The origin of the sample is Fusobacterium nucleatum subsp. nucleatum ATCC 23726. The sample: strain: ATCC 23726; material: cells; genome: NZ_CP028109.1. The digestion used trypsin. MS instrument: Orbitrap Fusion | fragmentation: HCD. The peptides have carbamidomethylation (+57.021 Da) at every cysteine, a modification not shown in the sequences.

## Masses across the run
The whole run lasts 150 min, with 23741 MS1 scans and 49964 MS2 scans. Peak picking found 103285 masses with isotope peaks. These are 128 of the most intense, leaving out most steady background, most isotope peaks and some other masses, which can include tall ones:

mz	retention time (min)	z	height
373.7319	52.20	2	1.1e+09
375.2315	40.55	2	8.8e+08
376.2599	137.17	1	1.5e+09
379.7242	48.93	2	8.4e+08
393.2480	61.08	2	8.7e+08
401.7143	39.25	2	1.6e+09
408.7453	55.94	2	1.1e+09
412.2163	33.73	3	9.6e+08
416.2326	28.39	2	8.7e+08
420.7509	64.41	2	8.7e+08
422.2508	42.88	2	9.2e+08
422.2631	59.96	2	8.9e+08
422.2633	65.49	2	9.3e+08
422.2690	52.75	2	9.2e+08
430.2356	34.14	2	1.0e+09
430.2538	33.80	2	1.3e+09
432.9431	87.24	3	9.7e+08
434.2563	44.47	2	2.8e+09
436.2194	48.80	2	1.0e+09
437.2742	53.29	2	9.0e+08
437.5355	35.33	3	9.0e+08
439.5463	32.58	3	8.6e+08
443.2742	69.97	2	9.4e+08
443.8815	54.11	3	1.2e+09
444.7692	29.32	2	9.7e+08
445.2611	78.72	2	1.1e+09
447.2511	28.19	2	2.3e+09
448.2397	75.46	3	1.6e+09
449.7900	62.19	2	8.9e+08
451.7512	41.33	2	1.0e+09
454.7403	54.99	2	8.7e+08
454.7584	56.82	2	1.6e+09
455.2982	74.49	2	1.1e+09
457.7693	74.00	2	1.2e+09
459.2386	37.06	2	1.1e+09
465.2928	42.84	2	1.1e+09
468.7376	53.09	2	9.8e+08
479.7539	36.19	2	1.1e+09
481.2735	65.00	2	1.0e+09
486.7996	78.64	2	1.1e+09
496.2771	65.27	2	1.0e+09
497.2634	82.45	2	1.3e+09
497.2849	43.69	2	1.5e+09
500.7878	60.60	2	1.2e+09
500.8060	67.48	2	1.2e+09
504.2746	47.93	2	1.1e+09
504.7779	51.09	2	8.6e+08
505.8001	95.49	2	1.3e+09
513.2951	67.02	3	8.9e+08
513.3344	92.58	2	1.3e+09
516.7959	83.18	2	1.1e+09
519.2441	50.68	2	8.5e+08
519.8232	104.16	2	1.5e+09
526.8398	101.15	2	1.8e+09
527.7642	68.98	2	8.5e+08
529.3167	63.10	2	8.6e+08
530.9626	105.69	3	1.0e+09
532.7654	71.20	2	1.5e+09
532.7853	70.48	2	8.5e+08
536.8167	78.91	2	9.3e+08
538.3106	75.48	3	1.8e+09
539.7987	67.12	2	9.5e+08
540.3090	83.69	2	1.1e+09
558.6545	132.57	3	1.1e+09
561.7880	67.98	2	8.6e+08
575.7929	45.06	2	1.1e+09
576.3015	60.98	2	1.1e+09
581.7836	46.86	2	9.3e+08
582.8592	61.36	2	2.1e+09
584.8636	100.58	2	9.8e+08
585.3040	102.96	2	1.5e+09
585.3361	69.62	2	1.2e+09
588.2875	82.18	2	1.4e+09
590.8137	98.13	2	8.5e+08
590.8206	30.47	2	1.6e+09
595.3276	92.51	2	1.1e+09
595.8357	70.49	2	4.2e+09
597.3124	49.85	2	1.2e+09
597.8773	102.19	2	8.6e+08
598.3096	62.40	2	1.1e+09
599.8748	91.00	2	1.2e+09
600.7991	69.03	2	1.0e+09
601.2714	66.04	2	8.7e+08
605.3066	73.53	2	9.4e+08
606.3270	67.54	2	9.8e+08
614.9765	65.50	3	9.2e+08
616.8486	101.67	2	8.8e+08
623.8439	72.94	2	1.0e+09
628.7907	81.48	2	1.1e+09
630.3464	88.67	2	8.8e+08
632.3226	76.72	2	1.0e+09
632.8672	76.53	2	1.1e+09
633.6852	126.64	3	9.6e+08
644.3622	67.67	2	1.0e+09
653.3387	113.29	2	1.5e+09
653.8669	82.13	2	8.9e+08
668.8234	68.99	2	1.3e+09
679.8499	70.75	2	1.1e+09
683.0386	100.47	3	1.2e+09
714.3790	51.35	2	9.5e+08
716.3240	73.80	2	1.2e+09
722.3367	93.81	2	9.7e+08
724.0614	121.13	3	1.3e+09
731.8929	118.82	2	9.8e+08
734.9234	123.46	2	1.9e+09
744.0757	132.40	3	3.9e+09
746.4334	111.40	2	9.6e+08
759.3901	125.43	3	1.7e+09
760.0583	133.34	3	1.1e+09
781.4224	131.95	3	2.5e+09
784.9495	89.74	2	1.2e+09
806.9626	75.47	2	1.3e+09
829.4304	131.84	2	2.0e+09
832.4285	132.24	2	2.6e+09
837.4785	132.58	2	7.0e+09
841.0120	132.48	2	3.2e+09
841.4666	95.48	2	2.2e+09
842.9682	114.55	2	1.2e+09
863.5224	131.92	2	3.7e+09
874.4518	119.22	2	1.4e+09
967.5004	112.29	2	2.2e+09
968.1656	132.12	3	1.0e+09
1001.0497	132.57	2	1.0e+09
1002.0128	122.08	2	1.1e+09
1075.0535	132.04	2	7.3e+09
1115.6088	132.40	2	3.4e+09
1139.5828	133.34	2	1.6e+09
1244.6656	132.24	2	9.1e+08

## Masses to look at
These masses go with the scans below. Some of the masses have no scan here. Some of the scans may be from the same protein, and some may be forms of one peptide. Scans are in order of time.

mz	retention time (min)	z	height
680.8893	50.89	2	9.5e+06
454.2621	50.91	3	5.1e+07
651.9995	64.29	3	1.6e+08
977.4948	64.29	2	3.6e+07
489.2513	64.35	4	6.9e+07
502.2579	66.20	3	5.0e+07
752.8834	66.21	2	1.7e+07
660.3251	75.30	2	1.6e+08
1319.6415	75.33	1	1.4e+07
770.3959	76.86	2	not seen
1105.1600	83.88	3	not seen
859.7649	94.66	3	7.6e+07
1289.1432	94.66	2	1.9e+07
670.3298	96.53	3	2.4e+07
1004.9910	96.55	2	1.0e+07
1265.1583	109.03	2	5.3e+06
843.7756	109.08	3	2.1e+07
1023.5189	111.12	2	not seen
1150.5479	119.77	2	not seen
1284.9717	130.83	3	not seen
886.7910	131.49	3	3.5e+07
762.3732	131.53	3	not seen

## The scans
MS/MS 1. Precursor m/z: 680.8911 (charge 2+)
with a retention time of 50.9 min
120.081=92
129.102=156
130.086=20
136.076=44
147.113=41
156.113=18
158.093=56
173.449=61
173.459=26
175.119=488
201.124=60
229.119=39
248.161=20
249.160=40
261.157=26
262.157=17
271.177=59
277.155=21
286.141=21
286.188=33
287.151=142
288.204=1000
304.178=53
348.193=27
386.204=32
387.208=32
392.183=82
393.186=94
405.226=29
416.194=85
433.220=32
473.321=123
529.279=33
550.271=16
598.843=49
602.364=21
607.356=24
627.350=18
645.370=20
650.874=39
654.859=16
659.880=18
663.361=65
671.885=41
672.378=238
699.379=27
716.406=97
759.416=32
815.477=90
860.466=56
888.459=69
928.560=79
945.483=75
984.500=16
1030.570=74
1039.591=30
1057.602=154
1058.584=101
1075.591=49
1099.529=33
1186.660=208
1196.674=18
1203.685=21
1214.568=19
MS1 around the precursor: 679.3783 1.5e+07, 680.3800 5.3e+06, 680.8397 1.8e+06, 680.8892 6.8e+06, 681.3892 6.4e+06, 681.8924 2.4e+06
Leading candidate: FRELVNEGLKR [99%]
Source protein: Urocanate hydratase (hutU, D5RDU2)
Ion assignments: y1 (175.12); p-17^2 (672.38); b10 (1186.66); y9 (1057.60); b2-17 (287.15); y4 (473.32); y6 (716.41); imm. F (120.08); y7 (815.48); b3-17 (416.19); y8 (928.56); b8 (945.48); b7 (888.46); a7 (860.47); y1-17 (158.09); b2 (304.18); y10-17^2 (598.84); p-18^2 (671.89); b4-17 (529.28); y2-17 (286.19); b6 (759.42); b3 (433.22); y9-18 (1039.59); a3 (405.23); y6-17 (699.38); y10^2 (607.36); y5 (602.36); b5 (645.37); y10-17 (1196.67)

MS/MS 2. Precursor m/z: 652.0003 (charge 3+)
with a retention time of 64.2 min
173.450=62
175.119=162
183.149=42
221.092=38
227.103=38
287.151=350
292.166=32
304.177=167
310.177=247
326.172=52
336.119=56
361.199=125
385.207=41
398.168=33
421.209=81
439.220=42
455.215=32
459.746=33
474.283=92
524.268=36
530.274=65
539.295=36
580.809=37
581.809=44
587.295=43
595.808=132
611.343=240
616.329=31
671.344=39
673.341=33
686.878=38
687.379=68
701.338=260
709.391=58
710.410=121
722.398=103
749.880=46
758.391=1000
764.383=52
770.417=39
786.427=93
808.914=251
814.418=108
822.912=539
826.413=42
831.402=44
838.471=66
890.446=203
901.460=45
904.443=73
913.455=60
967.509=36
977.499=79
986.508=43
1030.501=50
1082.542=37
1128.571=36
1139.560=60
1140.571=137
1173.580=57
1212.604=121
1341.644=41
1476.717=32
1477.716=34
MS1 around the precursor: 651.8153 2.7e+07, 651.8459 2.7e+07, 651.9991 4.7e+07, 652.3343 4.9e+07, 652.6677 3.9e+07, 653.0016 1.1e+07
Leading candidate: FRPEGNIYGRPIDEYK [99%]
Source protein: Urocanate hydratase (hutU, D5RDU2)
Ion assignments: b13^2 (758.39); b14^2 (822.91); b2-17 (287.15); b6 (701.34); y2 (310.18); b2 (304.18); y9 (1140.57); b10^2 (595.81); b7 (814.42); a7 (786.43); y3-18 (421.21); p^2 (977.50); b15^2 (904.44); b4 (530.27); b10-17 (1173.58); y6 (764.38); internal PID (326.17); b13-17^2 (749.88); b5 (587.30); y3 (439.22); internal PE (227.10); internal YG (221.09); a6 (673.34); internal PEGN (398.17); y2-18 (292.17); internal PIDE (455.22)

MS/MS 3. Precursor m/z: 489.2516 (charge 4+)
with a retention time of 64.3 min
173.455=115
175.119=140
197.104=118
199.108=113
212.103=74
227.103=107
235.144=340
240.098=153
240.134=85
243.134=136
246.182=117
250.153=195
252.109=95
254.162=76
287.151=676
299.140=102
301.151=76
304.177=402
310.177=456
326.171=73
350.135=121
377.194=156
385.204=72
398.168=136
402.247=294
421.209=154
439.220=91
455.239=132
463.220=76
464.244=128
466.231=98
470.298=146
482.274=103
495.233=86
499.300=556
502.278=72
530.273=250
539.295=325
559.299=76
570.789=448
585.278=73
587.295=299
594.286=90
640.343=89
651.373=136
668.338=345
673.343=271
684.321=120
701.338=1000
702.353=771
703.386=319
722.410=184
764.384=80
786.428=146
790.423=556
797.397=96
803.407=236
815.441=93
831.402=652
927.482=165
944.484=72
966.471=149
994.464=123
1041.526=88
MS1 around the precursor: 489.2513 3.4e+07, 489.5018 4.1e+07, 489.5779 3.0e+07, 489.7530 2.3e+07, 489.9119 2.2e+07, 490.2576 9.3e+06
Same neutral mass as scan 2, in a different charge state and at about the same time. The peaks in common include that scan's b2, b4, b5, b6, y2, y3 and y6.
Leading candidate: FRPEGNIYGRPIDEYK [99%]
Source protein: Urocanate hydratase (hutU, D5RDU2)
Ion assignments: b6 (701.34); b2-17 (287.15); y2 (310.18); y9^2 (570.79); b2 (304.18); b5 (587.30); a6 (673.34); b4 (530.27); internal YGR (377.19); y3-18 (421.21); internal PEGN (398.17); internal RPID (482.27); b7-17 (797.40); y3 (439.22); y6 (764.38); a5 (559.30); internal PID (326.17); a4 (502.28)
Probably mixed in: VYYNHSGFPGGIR, 3+, precursor 489.58. Ions: y1 (175.12); y4 (402.25); y5 (499.30); y7 (703.39); y8 (790.42); y9 (927.48); y10 (1041.53)

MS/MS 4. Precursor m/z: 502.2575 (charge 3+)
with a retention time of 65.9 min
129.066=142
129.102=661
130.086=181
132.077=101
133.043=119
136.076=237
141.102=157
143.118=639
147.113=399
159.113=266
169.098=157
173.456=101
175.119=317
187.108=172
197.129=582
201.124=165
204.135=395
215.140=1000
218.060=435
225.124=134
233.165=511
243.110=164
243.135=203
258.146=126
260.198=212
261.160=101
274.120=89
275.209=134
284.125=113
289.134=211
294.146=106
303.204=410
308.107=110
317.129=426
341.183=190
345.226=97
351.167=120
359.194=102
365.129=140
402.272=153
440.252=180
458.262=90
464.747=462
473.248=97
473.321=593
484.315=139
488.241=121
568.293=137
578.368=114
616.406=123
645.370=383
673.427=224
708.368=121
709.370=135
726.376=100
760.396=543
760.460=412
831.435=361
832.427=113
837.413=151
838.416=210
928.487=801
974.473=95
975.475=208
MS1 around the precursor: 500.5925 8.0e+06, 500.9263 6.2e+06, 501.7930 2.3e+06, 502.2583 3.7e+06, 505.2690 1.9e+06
Leading candidate: LFCGVPADGDLRGK [99%]
Source protein: Urocanate hydratase (hutU, D5RDU2)
Ion assignments: y9 (928.49); y1-18 (129.10); y4 (473.32); y7 (760.40); a2 (233.17); y9^2 (464.75); internal CGV (317.13); y1 (147.11); y2 (204.14); y6 (645.37); y8 (831.44); y1-17 (130.09); y2-17 (187.11); internal FCG (365.13); imm. C(cam) (133.04); internal PAD (284.13); b2 (261.16)

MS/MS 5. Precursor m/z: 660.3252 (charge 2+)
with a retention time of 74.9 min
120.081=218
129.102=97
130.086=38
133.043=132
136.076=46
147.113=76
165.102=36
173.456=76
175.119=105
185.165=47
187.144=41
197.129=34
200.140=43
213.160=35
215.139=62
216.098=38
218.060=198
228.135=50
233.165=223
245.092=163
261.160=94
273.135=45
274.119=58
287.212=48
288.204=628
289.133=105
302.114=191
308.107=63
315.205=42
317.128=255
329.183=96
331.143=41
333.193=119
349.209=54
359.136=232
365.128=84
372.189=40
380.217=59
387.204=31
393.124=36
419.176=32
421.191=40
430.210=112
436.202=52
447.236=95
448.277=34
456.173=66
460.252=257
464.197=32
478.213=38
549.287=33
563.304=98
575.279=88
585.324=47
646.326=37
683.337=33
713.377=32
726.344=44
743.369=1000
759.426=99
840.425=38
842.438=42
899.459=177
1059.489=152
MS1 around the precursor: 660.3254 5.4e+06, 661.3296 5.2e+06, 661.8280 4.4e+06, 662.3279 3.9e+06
Compared with scan 4, the neutral mass is about 185.11 Da lighter. Recurring here: scan 4's b2. Shifted by that mass, divided by the ion's charge: that scan's y4 to 288.20 (y2 here), y6 to 460.25 (y4 here), y7 to 575.28 (y5 here), y9 to 743.37 (y7 here), y9^2 to 372.19 (y7^2 here).
Leading candidate: LFCGVPADGDLR [99%]
Source protein: Urocanate hydratase (hutU, D5RDU2)
Ion assignments: y7 (743.37); y2 (288.20); y4 (460.25); internal CGV (317.13); a2 (233.17); imm. F (120.08); internal CG (218.06); y9 (899.46); y10 (1059.49); imm. C(cam) (133.04); y1 (175.12); b2 (261.16); y5 (575.28); internal FCG (365.13); internal PADGD (456.17); internal FC (308.11); y7-17 (726.34); y8 (842.44); b3 (421.19); y7^2 (372.19); b4 (478.21); internal VP (197.13); internal FCGV (464.20)

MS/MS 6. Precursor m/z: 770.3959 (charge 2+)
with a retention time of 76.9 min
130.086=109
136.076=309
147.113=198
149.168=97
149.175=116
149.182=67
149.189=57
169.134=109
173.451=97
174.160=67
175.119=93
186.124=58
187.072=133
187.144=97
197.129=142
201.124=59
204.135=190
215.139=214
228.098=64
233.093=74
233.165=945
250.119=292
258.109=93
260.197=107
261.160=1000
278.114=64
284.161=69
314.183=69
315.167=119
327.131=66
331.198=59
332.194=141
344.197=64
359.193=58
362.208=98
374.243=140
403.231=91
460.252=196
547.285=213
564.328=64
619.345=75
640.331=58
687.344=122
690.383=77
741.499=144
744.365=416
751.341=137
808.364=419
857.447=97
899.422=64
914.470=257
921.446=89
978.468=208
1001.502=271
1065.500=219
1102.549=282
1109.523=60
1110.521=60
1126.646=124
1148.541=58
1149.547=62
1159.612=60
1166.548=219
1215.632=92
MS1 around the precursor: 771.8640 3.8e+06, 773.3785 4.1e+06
Leading candidate: LFITSGLGGM(ox)SGAQGK [99%]
Source protein: Urocanate hydratase (hutU, D5RDU2)
Ion assignments: b2 (261.16); a2 (233.17); y9 (808.36); y9-64 (744.37); y13-64 (1102.55); y12-64 (1001.50); y11-64 (914.47); y13 (1166.55); y12 (1065.50); internal IT (215.14); y6 (547.29); y11 (978.47); y1 (147.11); y5 (460.25); y2 (204.14); internal IT-18 (197.13); y3 (332.19); b3 (374.24); y8 (751.34); y8-64 (687.34); y3-17 (315.17); y1-17 (130.09); internal FIT (362.21); y10-64 (857.45); internal IT-28 (187.14); y14-64 (1215.63); y4 (403.23); y10 (921.45); b6 (619.35); y3-18 (314.18); internal FIT-18 (344.20); y13-18 isotope (1149.55); y2-18 (186.12); internal ITSG (359.19); y13-18 (1148.54)

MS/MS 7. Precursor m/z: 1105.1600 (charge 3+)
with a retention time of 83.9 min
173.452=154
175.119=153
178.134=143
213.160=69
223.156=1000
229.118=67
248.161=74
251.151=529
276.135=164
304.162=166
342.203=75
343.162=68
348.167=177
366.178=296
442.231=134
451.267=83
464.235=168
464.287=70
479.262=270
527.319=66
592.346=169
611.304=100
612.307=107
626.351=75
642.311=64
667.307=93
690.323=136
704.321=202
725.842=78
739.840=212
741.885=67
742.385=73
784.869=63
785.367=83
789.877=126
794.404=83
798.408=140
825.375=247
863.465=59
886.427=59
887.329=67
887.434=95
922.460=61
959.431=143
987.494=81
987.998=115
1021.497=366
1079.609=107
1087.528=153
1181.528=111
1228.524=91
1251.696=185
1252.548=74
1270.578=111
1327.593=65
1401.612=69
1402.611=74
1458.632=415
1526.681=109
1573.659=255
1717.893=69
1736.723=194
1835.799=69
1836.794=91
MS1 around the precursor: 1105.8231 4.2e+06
Leading candidate: HIDLLSDQTSCHAVYDGGYCPVGTSFEER [99%]
Source protein: Urocanate hydratase (hutU, D5RDU2)
Ion assignments: a2 (223.16); b2 (251.15); y13 (1458.63); y9 (1021.50); b3 (366.18); b4 (479.26); y14 (1573.66); y7 (825.38); b13^2 (739.84); b12^2 (704.32); y15 (1736.72); b3-18 (348.17); b5 (592.35); y2 (304.16); y1 (175.12); internal PVGTS (442.23); y10 (1181.53); b11 (1270.58); y5 (667.31); y16 isotope (1836.79); a4 (451.27); b7 (794.40); internal IDL (342.20); y12 isotope (1402.61); y16 (1835.80); y12 (1401.61); internal ID (229.12); b8 (922.46)

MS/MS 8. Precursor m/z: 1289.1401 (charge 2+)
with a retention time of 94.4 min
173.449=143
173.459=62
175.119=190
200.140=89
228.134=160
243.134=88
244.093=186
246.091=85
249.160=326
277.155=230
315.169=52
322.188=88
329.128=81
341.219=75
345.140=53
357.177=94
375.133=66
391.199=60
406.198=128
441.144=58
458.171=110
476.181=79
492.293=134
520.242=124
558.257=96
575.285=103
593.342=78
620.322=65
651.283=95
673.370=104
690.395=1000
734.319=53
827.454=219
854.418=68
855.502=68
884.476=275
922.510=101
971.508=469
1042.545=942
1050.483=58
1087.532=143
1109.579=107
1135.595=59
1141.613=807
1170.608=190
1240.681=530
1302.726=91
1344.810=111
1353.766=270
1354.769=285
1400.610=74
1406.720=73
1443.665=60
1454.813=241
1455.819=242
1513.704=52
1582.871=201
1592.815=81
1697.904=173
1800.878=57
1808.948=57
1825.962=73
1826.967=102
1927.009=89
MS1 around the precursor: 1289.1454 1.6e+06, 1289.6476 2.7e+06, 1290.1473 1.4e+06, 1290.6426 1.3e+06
Leading candidate: YLENMTQDQTLVVASGHPTGLFR [99%]
Source protein: Urocanate hydratase (hutU, D5RDU2)
Ion assignments: y6 (690.40); y10 (1042.55); y11 (1141.61); y12 (1240.68); y9 (971.51); a2 (249.16); y13 isotope (1354.77); y8 (884.48); y13 (1353.77); y14 isotope (1455.82); y14 (1454.81); b2 (277.16); y7 (827.45); y15 (1582.87); y1 (175.12); internal EN (244.09); y16 (1697.90); y4 (492.29); b3 (406.20); b4 (520.24); y6-17 (673.37); y17 isotope (1826.97); b5 (651.28); internal LEN (357.18); y18 (1927.01); y2 (322.19); internal LE (243.13); internal NM (246.09); internal ENMT (476.18); y5 (593.34); y17 (1825.96); internal ENM (375.13); y17-17 (1808.95); internal TQD (345.14); b6-18 (734.32); internal VASG (315.17)

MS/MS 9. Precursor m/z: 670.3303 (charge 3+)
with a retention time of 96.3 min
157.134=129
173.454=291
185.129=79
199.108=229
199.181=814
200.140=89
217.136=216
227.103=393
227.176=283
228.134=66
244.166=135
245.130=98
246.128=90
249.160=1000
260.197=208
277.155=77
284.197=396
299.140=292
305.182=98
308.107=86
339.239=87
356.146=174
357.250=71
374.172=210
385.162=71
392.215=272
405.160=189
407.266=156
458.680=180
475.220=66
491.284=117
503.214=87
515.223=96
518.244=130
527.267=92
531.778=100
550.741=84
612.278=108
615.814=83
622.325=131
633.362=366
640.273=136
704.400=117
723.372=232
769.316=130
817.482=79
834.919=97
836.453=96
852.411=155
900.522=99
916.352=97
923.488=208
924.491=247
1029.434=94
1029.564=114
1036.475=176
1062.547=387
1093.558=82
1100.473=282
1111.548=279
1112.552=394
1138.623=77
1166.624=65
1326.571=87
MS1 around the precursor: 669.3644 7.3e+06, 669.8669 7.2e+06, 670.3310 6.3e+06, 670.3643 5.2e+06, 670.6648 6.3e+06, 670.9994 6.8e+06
Leading candidate: YIPEEFHEM(ox)LAPEFLK [99%]
Source protein: Urocanate hydratase (hutU, D5RDU2)
Ion assignments: a2 (249.16); y5 (633.36); y2 (260.20); y3 (407.27); y6 (704.40); y9-64 (1029.56); y8-64 (900.52); y10^2 (615.81); y9 (1093.56); y7 (817.48); b2 (277.16); y10-64 (1166.62)
Probably mixed in: LLGMSITMVSSAK, 2+, precursor 669.36. Ions: b2 (227.18); b3 (284.20); y3 (305.18); y4 (392.22); y5 (491.28); y6 (622.33); y7 (723.37); y8 (836.45); y9 (923.49); y11 (1111.55)

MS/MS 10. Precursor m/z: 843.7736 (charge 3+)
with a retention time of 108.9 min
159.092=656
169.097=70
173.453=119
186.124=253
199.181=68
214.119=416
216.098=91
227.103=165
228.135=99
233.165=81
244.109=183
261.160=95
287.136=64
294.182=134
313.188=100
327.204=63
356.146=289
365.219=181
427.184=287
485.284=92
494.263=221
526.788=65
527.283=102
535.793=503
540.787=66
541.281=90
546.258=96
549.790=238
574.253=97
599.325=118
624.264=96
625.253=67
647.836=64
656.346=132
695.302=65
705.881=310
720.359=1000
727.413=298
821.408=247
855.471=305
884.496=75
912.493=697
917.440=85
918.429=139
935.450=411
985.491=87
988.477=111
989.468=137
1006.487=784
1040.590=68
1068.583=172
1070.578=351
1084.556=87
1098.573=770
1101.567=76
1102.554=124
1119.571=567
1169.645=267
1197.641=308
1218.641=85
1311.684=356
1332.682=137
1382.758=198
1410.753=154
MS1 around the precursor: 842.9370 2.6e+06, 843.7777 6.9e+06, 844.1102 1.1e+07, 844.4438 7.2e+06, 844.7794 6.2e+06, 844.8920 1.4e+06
Leading candidate: INTRLEQGWVNVIANTPEEAFK [99%]
Source protein: Urocanate hydratase (hutU, D5RDU2)
Ion assignments: y6 (720.36); y9 (1006.49); b9 (1098.57); b8 (912.49); imm. W (159.09); y10 (1119.57); internal VN (214.12); y8 (935.45); b11 (1311.68); a9 (1070.58); b12^2 (705.88); b10 (1197.64); b7 (855.47); b6 (727.41); internal PEE (356.15); internal PEEA (427.18); a10 (1169.65); internal VN-28 (186.12); y7 (821.41); b9^2 (549.79); y4 (494.26); a12 (1382.76); internal GW (244.11); y3 (365.22); internal PE (227.10); b12 (1410.75); y8-17 (918.43); y9-17 (989.47); y12 (1332.68); y2 (294.18); b11^2 (656.35); y10-17 (1102.55); b10^2 (599.33); y9-18 (988.48); internal VNV (313.19); b2 (228.14); internal PEEAF (574.25); b4 (485.28); internal NT (216.10); b9-17^2 (541.28); y8-18 (917.44); y11 (1218.64); y10-18 (1101.57); a8 (884.50); b9-18^2 (540.79); internal ANT (287.14); b11-17^2 (647.84); internal NVI (327.20)

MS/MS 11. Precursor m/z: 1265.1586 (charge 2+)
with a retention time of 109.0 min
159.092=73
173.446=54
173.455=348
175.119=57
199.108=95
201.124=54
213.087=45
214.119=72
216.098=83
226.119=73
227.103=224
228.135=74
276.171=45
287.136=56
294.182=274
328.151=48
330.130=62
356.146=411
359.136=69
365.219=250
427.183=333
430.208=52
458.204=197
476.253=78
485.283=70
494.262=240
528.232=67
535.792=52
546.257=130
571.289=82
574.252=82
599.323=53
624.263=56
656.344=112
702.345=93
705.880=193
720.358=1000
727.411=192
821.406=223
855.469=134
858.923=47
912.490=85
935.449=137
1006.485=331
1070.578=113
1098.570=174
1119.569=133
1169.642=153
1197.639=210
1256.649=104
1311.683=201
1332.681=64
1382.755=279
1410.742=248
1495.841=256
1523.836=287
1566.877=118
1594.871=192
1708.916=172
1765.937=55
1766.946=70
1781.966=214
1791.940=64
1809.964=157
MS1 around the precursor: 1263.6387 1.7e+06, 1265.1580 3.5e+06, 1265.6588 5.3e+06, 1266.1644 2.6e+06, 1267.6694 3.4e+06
Same neutral mass as scan 10, at another charge and at about the same time. The peaks in common include that scan's y3, y4, y6, y7, y8, y9, y10 and y12.
Leading candidate: INTRLEQGWVNVIANTPEEAFK [99%]
Source protein: Urocanate hydratase (hutU, D5RDU2)
Ion assignments: y6 (720.36); internal PEE (356.15); internal PEEA (427.18); y9 (1006.49); b13 (1523.84); a12 (1382.76); y2 (294.18); a13 (1495.84); y3 (365.22); b12 (1410.74); y4 (494.26); internal PE (227.10); y7 (821.41); a16 (1781.97); b10 (1197.64); b11 (1311.68); b12^2 (705.88); b14 (1594.87); b6 (727.41); b9 (1098.57); b15 (1708.92); b16 (1809.96); a10 (1169.64); y8 (935.45); b7 (855.47); y10 (1119.57); a14 (1566.88); a9 (1070.58); b11^2 (656.34); p-17^2 (1256.65); internal TP (199.11); y6-18 (702.35); b8 (912.49); internal NT (216.10); internal PEEAF (574.25); y4-18 (476.25); b2 (228.14); imm. W (159.09); internal VN (214.12); b4 (485.28); b16-18 (1791.94); y12 (1332.68); internal EEA (330.13); internal ANT (287.14); internal TPE (328.15); y2-18 (276.17)

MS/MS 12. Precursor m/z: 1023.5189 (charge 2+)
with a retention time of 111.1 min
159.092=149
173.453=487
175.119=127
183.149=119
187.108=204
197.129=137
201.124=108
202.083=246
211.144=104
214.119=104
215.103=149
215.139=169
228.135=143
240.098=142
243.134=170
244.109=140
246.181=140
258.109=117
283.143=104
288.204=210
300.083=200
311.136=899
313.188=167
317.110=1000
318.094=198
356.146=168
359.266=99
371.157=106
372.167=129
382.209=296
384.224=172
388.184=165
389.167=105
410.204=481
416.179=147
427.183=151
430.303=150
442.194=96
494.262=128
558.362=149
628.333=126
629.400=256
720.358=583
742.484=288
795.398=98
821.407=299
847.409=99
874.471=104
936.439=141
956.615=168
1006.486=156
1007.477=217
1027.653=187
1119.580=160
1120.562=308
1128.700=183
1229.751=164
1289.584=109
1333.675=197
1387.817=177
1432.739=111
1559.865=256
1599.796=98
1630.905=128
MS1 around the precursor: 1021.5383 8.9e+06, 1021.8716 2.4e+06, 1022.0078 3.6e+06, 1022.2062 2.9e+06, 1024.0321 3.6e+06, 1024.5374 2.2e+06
Compared with scan 10, this peptide measures about 483.28 Da lighter. Recurring here: scan 10's y4, y6 and y7.
Leading candidate: LEQGWVNVIAN(deam)TPEEAFK [95%]
Source protein: Urocanate hydratase (hutU, D5RDU2)
Ion assignments: y6 (720.36); b4-18 (410.20); y10 (1120.56); y7 (821.41); y9 (1007.48); y12 (1333.68); b2 (243.13); a2 (215.14); internal PEE (356.15); internal VNV (313.19); internal PEEA (427.18); imm. W (159.09); y8 (936.44); internal QGW (372.17); y4 (494.26); y13 (1432.74)

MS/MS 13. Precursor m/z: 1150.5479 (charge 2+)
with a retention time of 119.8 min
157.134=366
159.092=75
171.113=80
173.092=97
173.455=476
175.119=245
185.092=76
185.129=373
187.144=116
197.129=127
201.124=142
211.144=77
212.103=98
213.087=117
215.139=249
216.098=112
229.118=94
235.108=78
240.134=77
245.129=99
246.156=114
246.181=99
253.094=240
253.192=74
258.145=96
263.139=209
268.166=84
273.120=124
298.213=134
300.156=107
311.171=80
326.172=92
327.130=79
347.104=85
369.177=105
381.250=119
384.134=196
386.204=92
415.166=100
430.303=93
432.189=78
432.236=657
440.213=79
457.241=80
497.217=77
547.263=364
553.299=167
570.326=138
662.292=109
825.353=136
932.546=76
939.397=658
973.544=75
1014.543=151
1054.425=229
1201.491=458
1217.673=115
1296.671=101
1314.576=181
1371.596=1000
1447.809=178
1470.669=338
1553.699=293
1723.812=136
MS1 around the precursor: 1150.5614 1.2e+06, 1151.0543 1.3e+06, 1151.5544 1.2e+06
Leading candidate: AIITNGLM(ox)VGLFDNYDDWAR [90%]
Source protein: Urocanate hydratase (hutU, D5RDU2)
Ion assignments: y11 (1371.60); y7 (939.40); y3 (432.24); y9 (1201.49); b2 (185.13); a2 (157.13); y4 (547.26); y12 (1470.67); y13-64 (1553.70); internal IT (215.14); y1 (175.12); y8 (1054.43); y10 (1314.58); b6-17 (553.30); b6 (570.33); y6 (825.35); y15-64 (1723.81); b3 (298.21); internal IT-18 (197.13); internal TNG (273.12); b4-18 (381.25); internal IT-28 (187.14); y2 (246.16); internal TN (216.10); y5 (662.29); internal ITNG (386.20); internal GL (171.11); internal NGLM(ox) (432.19); imm. W (159.09)

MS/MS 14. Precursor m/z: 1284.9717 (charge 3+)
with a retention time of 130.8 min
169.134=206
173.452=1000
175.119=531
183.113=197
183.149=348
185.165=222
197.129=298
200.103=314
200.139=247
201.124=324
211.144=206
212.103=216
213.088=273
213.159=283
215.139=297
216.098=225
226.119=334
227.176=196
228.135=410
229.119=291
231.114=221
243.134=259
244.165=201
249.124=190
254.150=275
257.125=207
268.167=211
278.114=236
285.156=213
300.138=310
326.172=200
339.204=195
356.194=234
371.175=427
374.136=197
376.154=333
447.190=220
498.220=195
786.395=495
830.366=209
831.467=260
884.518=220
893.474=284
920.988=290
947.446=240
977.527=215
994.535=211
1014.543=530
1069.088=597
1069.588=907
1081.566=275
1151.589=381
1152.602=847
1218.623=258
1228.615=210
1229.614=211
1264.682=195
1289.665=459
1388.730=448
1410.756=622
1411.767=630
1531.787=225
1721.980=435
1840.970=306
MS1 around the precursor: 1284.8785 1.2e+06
Leading candidate: GAAIGVANYGQMTAGGWMYIGPQGIVHGTYSTILNAGR [60%]
Source protein: Urocanate hydratase (hutU, D5RDU2), if the peptide is right
Ion assignments: y11 (1152.60); y1 (175.12); y12 (1289.67); y13 (1388.73); b3 (200.10); y18 (1840.97); y18^2 (920.99); y8 (831.47); y19^2 (977.53); y9 (994.54)

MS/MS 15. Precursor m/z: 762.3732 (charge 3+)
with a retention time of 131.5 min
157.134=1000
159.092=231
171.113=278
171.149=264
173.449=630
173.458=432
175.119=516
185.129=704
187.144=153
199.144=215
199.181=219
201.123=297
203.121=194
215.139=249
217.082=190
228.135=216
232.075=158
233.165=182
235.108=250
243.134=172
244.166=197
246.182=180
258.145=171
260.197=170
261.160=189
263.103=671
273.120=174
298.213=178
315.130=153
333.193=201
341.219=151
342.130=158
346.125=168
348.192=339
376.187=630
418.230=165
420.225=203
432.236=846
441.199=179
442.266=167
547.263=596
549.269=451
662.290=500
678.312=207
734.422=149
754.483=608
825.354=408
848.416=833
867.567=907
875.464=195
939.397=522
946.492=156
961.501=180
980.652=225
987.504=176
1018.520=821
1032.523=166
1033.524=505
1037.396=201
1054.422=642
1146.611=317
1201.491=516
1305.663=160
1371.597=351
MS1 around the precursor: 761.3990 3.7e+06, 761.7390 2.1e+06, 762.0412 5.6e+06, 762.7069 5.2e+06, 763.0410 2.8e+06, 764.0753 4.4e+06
Leading candidate: AIITNGLMVGLFDNYDDWAR at M+1 [55%]; AIITN(deam)GLMVGLFDNYDDWAR [40%]
The 1 Da shift has two readings: isotope or deamidation.
Source protein: Urocanate hydratase (hutU, D5RDU2)
Ion assignments (top candidate): a2 (157.13); y3 (432.24); b2 (185.13); y8 (1054.42); internal LFD (376.19); y4 (547.26); y7 (939.40); y9 (1201.49); y1 (175.12); y5 (662.29); y6 (825.35); y11 (1371.60); imm. W (159.09); y8-17 (1037.40); b3 (298.21); internal TNG (273.12); internal IITN (442.27)

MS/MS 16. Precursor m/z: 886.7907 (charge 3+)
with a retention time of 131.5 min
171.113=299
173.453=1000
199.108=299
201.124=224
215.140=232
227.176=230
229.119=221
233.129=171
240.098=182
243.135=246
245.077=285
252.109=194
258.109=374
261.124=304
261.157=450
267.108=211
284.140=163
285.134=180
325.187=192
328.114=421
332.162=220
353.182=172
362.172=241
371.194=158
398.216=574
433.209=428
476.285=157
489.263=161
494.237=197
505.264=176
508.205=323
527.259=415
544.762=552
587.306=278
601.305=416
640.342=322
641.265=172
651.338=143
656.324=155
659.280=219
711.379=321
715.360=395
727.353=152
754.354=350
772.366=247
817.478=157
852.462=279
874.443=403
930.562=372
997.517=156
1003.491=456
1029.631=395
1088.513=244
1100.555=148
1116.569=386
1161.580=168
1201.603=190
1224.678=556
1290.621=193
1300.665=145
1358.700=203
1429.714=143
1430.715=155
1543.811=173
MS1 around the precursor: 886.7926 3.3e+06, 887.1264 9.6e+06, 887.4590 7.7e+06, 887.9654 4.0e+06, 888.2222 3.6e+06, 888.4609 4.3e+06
Leading candidate: TPYAIAYHGNIVEILEYAIEHNK [99%]
Source protein: Urocanate hydratase (hutU, D5RDU2)
Ion assignments: y3 (398.22); b10^2 (544.76); y8 (1003.49); y2 (261.16); b4 (433.21); b11^2 (601.31); y4 (527.26); y7 (874.44); b13^2 (715.36); y9 (1116.57); y5 (640.34); y6 (711.38); b2 (199.11); a2 (171.11); b10 (1088.51); b3 (362.17); internal PYA (332.16); y11 (1358.70); internal IEHN (494.24); b11 (1201.60); b13 isotope (1430.72); b12 (1300.67); b13 (1429.71)

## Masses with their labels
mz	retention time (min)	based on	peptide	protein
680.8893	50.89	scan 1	FRELVNEGLKR	hutU
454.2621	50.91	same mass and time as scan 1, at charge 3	FRELVNEGLKR	hutU
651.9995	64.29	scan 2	FRPEGNIYGRPIDEYK	hutU
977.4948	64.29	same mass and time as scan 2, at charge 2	FRPEGNIYGRPIDEYK	hutU
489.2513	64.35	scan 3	FRPEGNIYGRPIDEYK	hutU
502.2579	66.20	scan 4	LFCGVPADGDLRGK	hutU
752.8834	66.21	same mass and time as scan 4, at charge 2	LFCGVPADGDLRGK	hutU
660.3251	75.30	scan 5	LFCGVPADGDLR	hutU
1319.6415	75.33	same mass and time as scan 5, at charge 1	LFCGVPADGDLR	hutU
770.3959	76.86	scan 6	LFITSGLGGM(ox)SGAQGK	hutU
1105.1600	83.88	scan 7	HIDLLSDQTSCHAVYDGGYCPVGTSFEER	hutU
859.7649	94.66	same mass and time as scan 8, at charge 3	YLENMTQDQTLVVASGHPTGLFR	hutU
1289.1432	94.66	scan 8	YLENMTQDQTLVVASGHPTGLFR	hutU
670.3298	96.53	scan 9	YIPEEFHEM(ox)LAPEFLK	hutU
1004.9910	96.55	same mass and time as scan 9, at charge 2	YIPEEFHEM(ox)LAPEFLK	hutU
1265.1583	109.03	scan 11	INTRLEQGWVNVIANTPEEAFK	hutU
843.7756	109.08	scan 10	INTRLEQGWVNVIANTPEEAFK	hutU
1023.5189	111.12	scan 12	LEQGWVNVIAN(deam)TPEEAFK	hutU
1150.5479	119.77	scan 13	AIITNGLM(ox)VGLFDNYDDWAR	hutU
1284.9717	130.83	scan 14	GAAIGVANYGQMTAGGWMYIGPQGIVHGTYSTILNAGR (uncertain)	hutU, if the peptide is right
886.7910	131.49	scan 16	TPYAIAYHGNIVEILEYAIEHNK	hutU
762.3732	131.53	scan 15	AIITNGLMVGLFDNYDDWAR at M+1 (uncertain)	hutU

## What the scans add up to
- Scans 1, 2, 3, 4, 5, 6, 7, 8, 9, 10, 11, 12, 13, 15 and 16: 12 peptides of Urocanate hydratase (hutU, D5RDU2). These scans cover residues 56-71, 84-99, 149-171, 179-198, 237-266, 285-306, 316-367 and 378-388 of its 673 residues. Scan 14 may belong here too.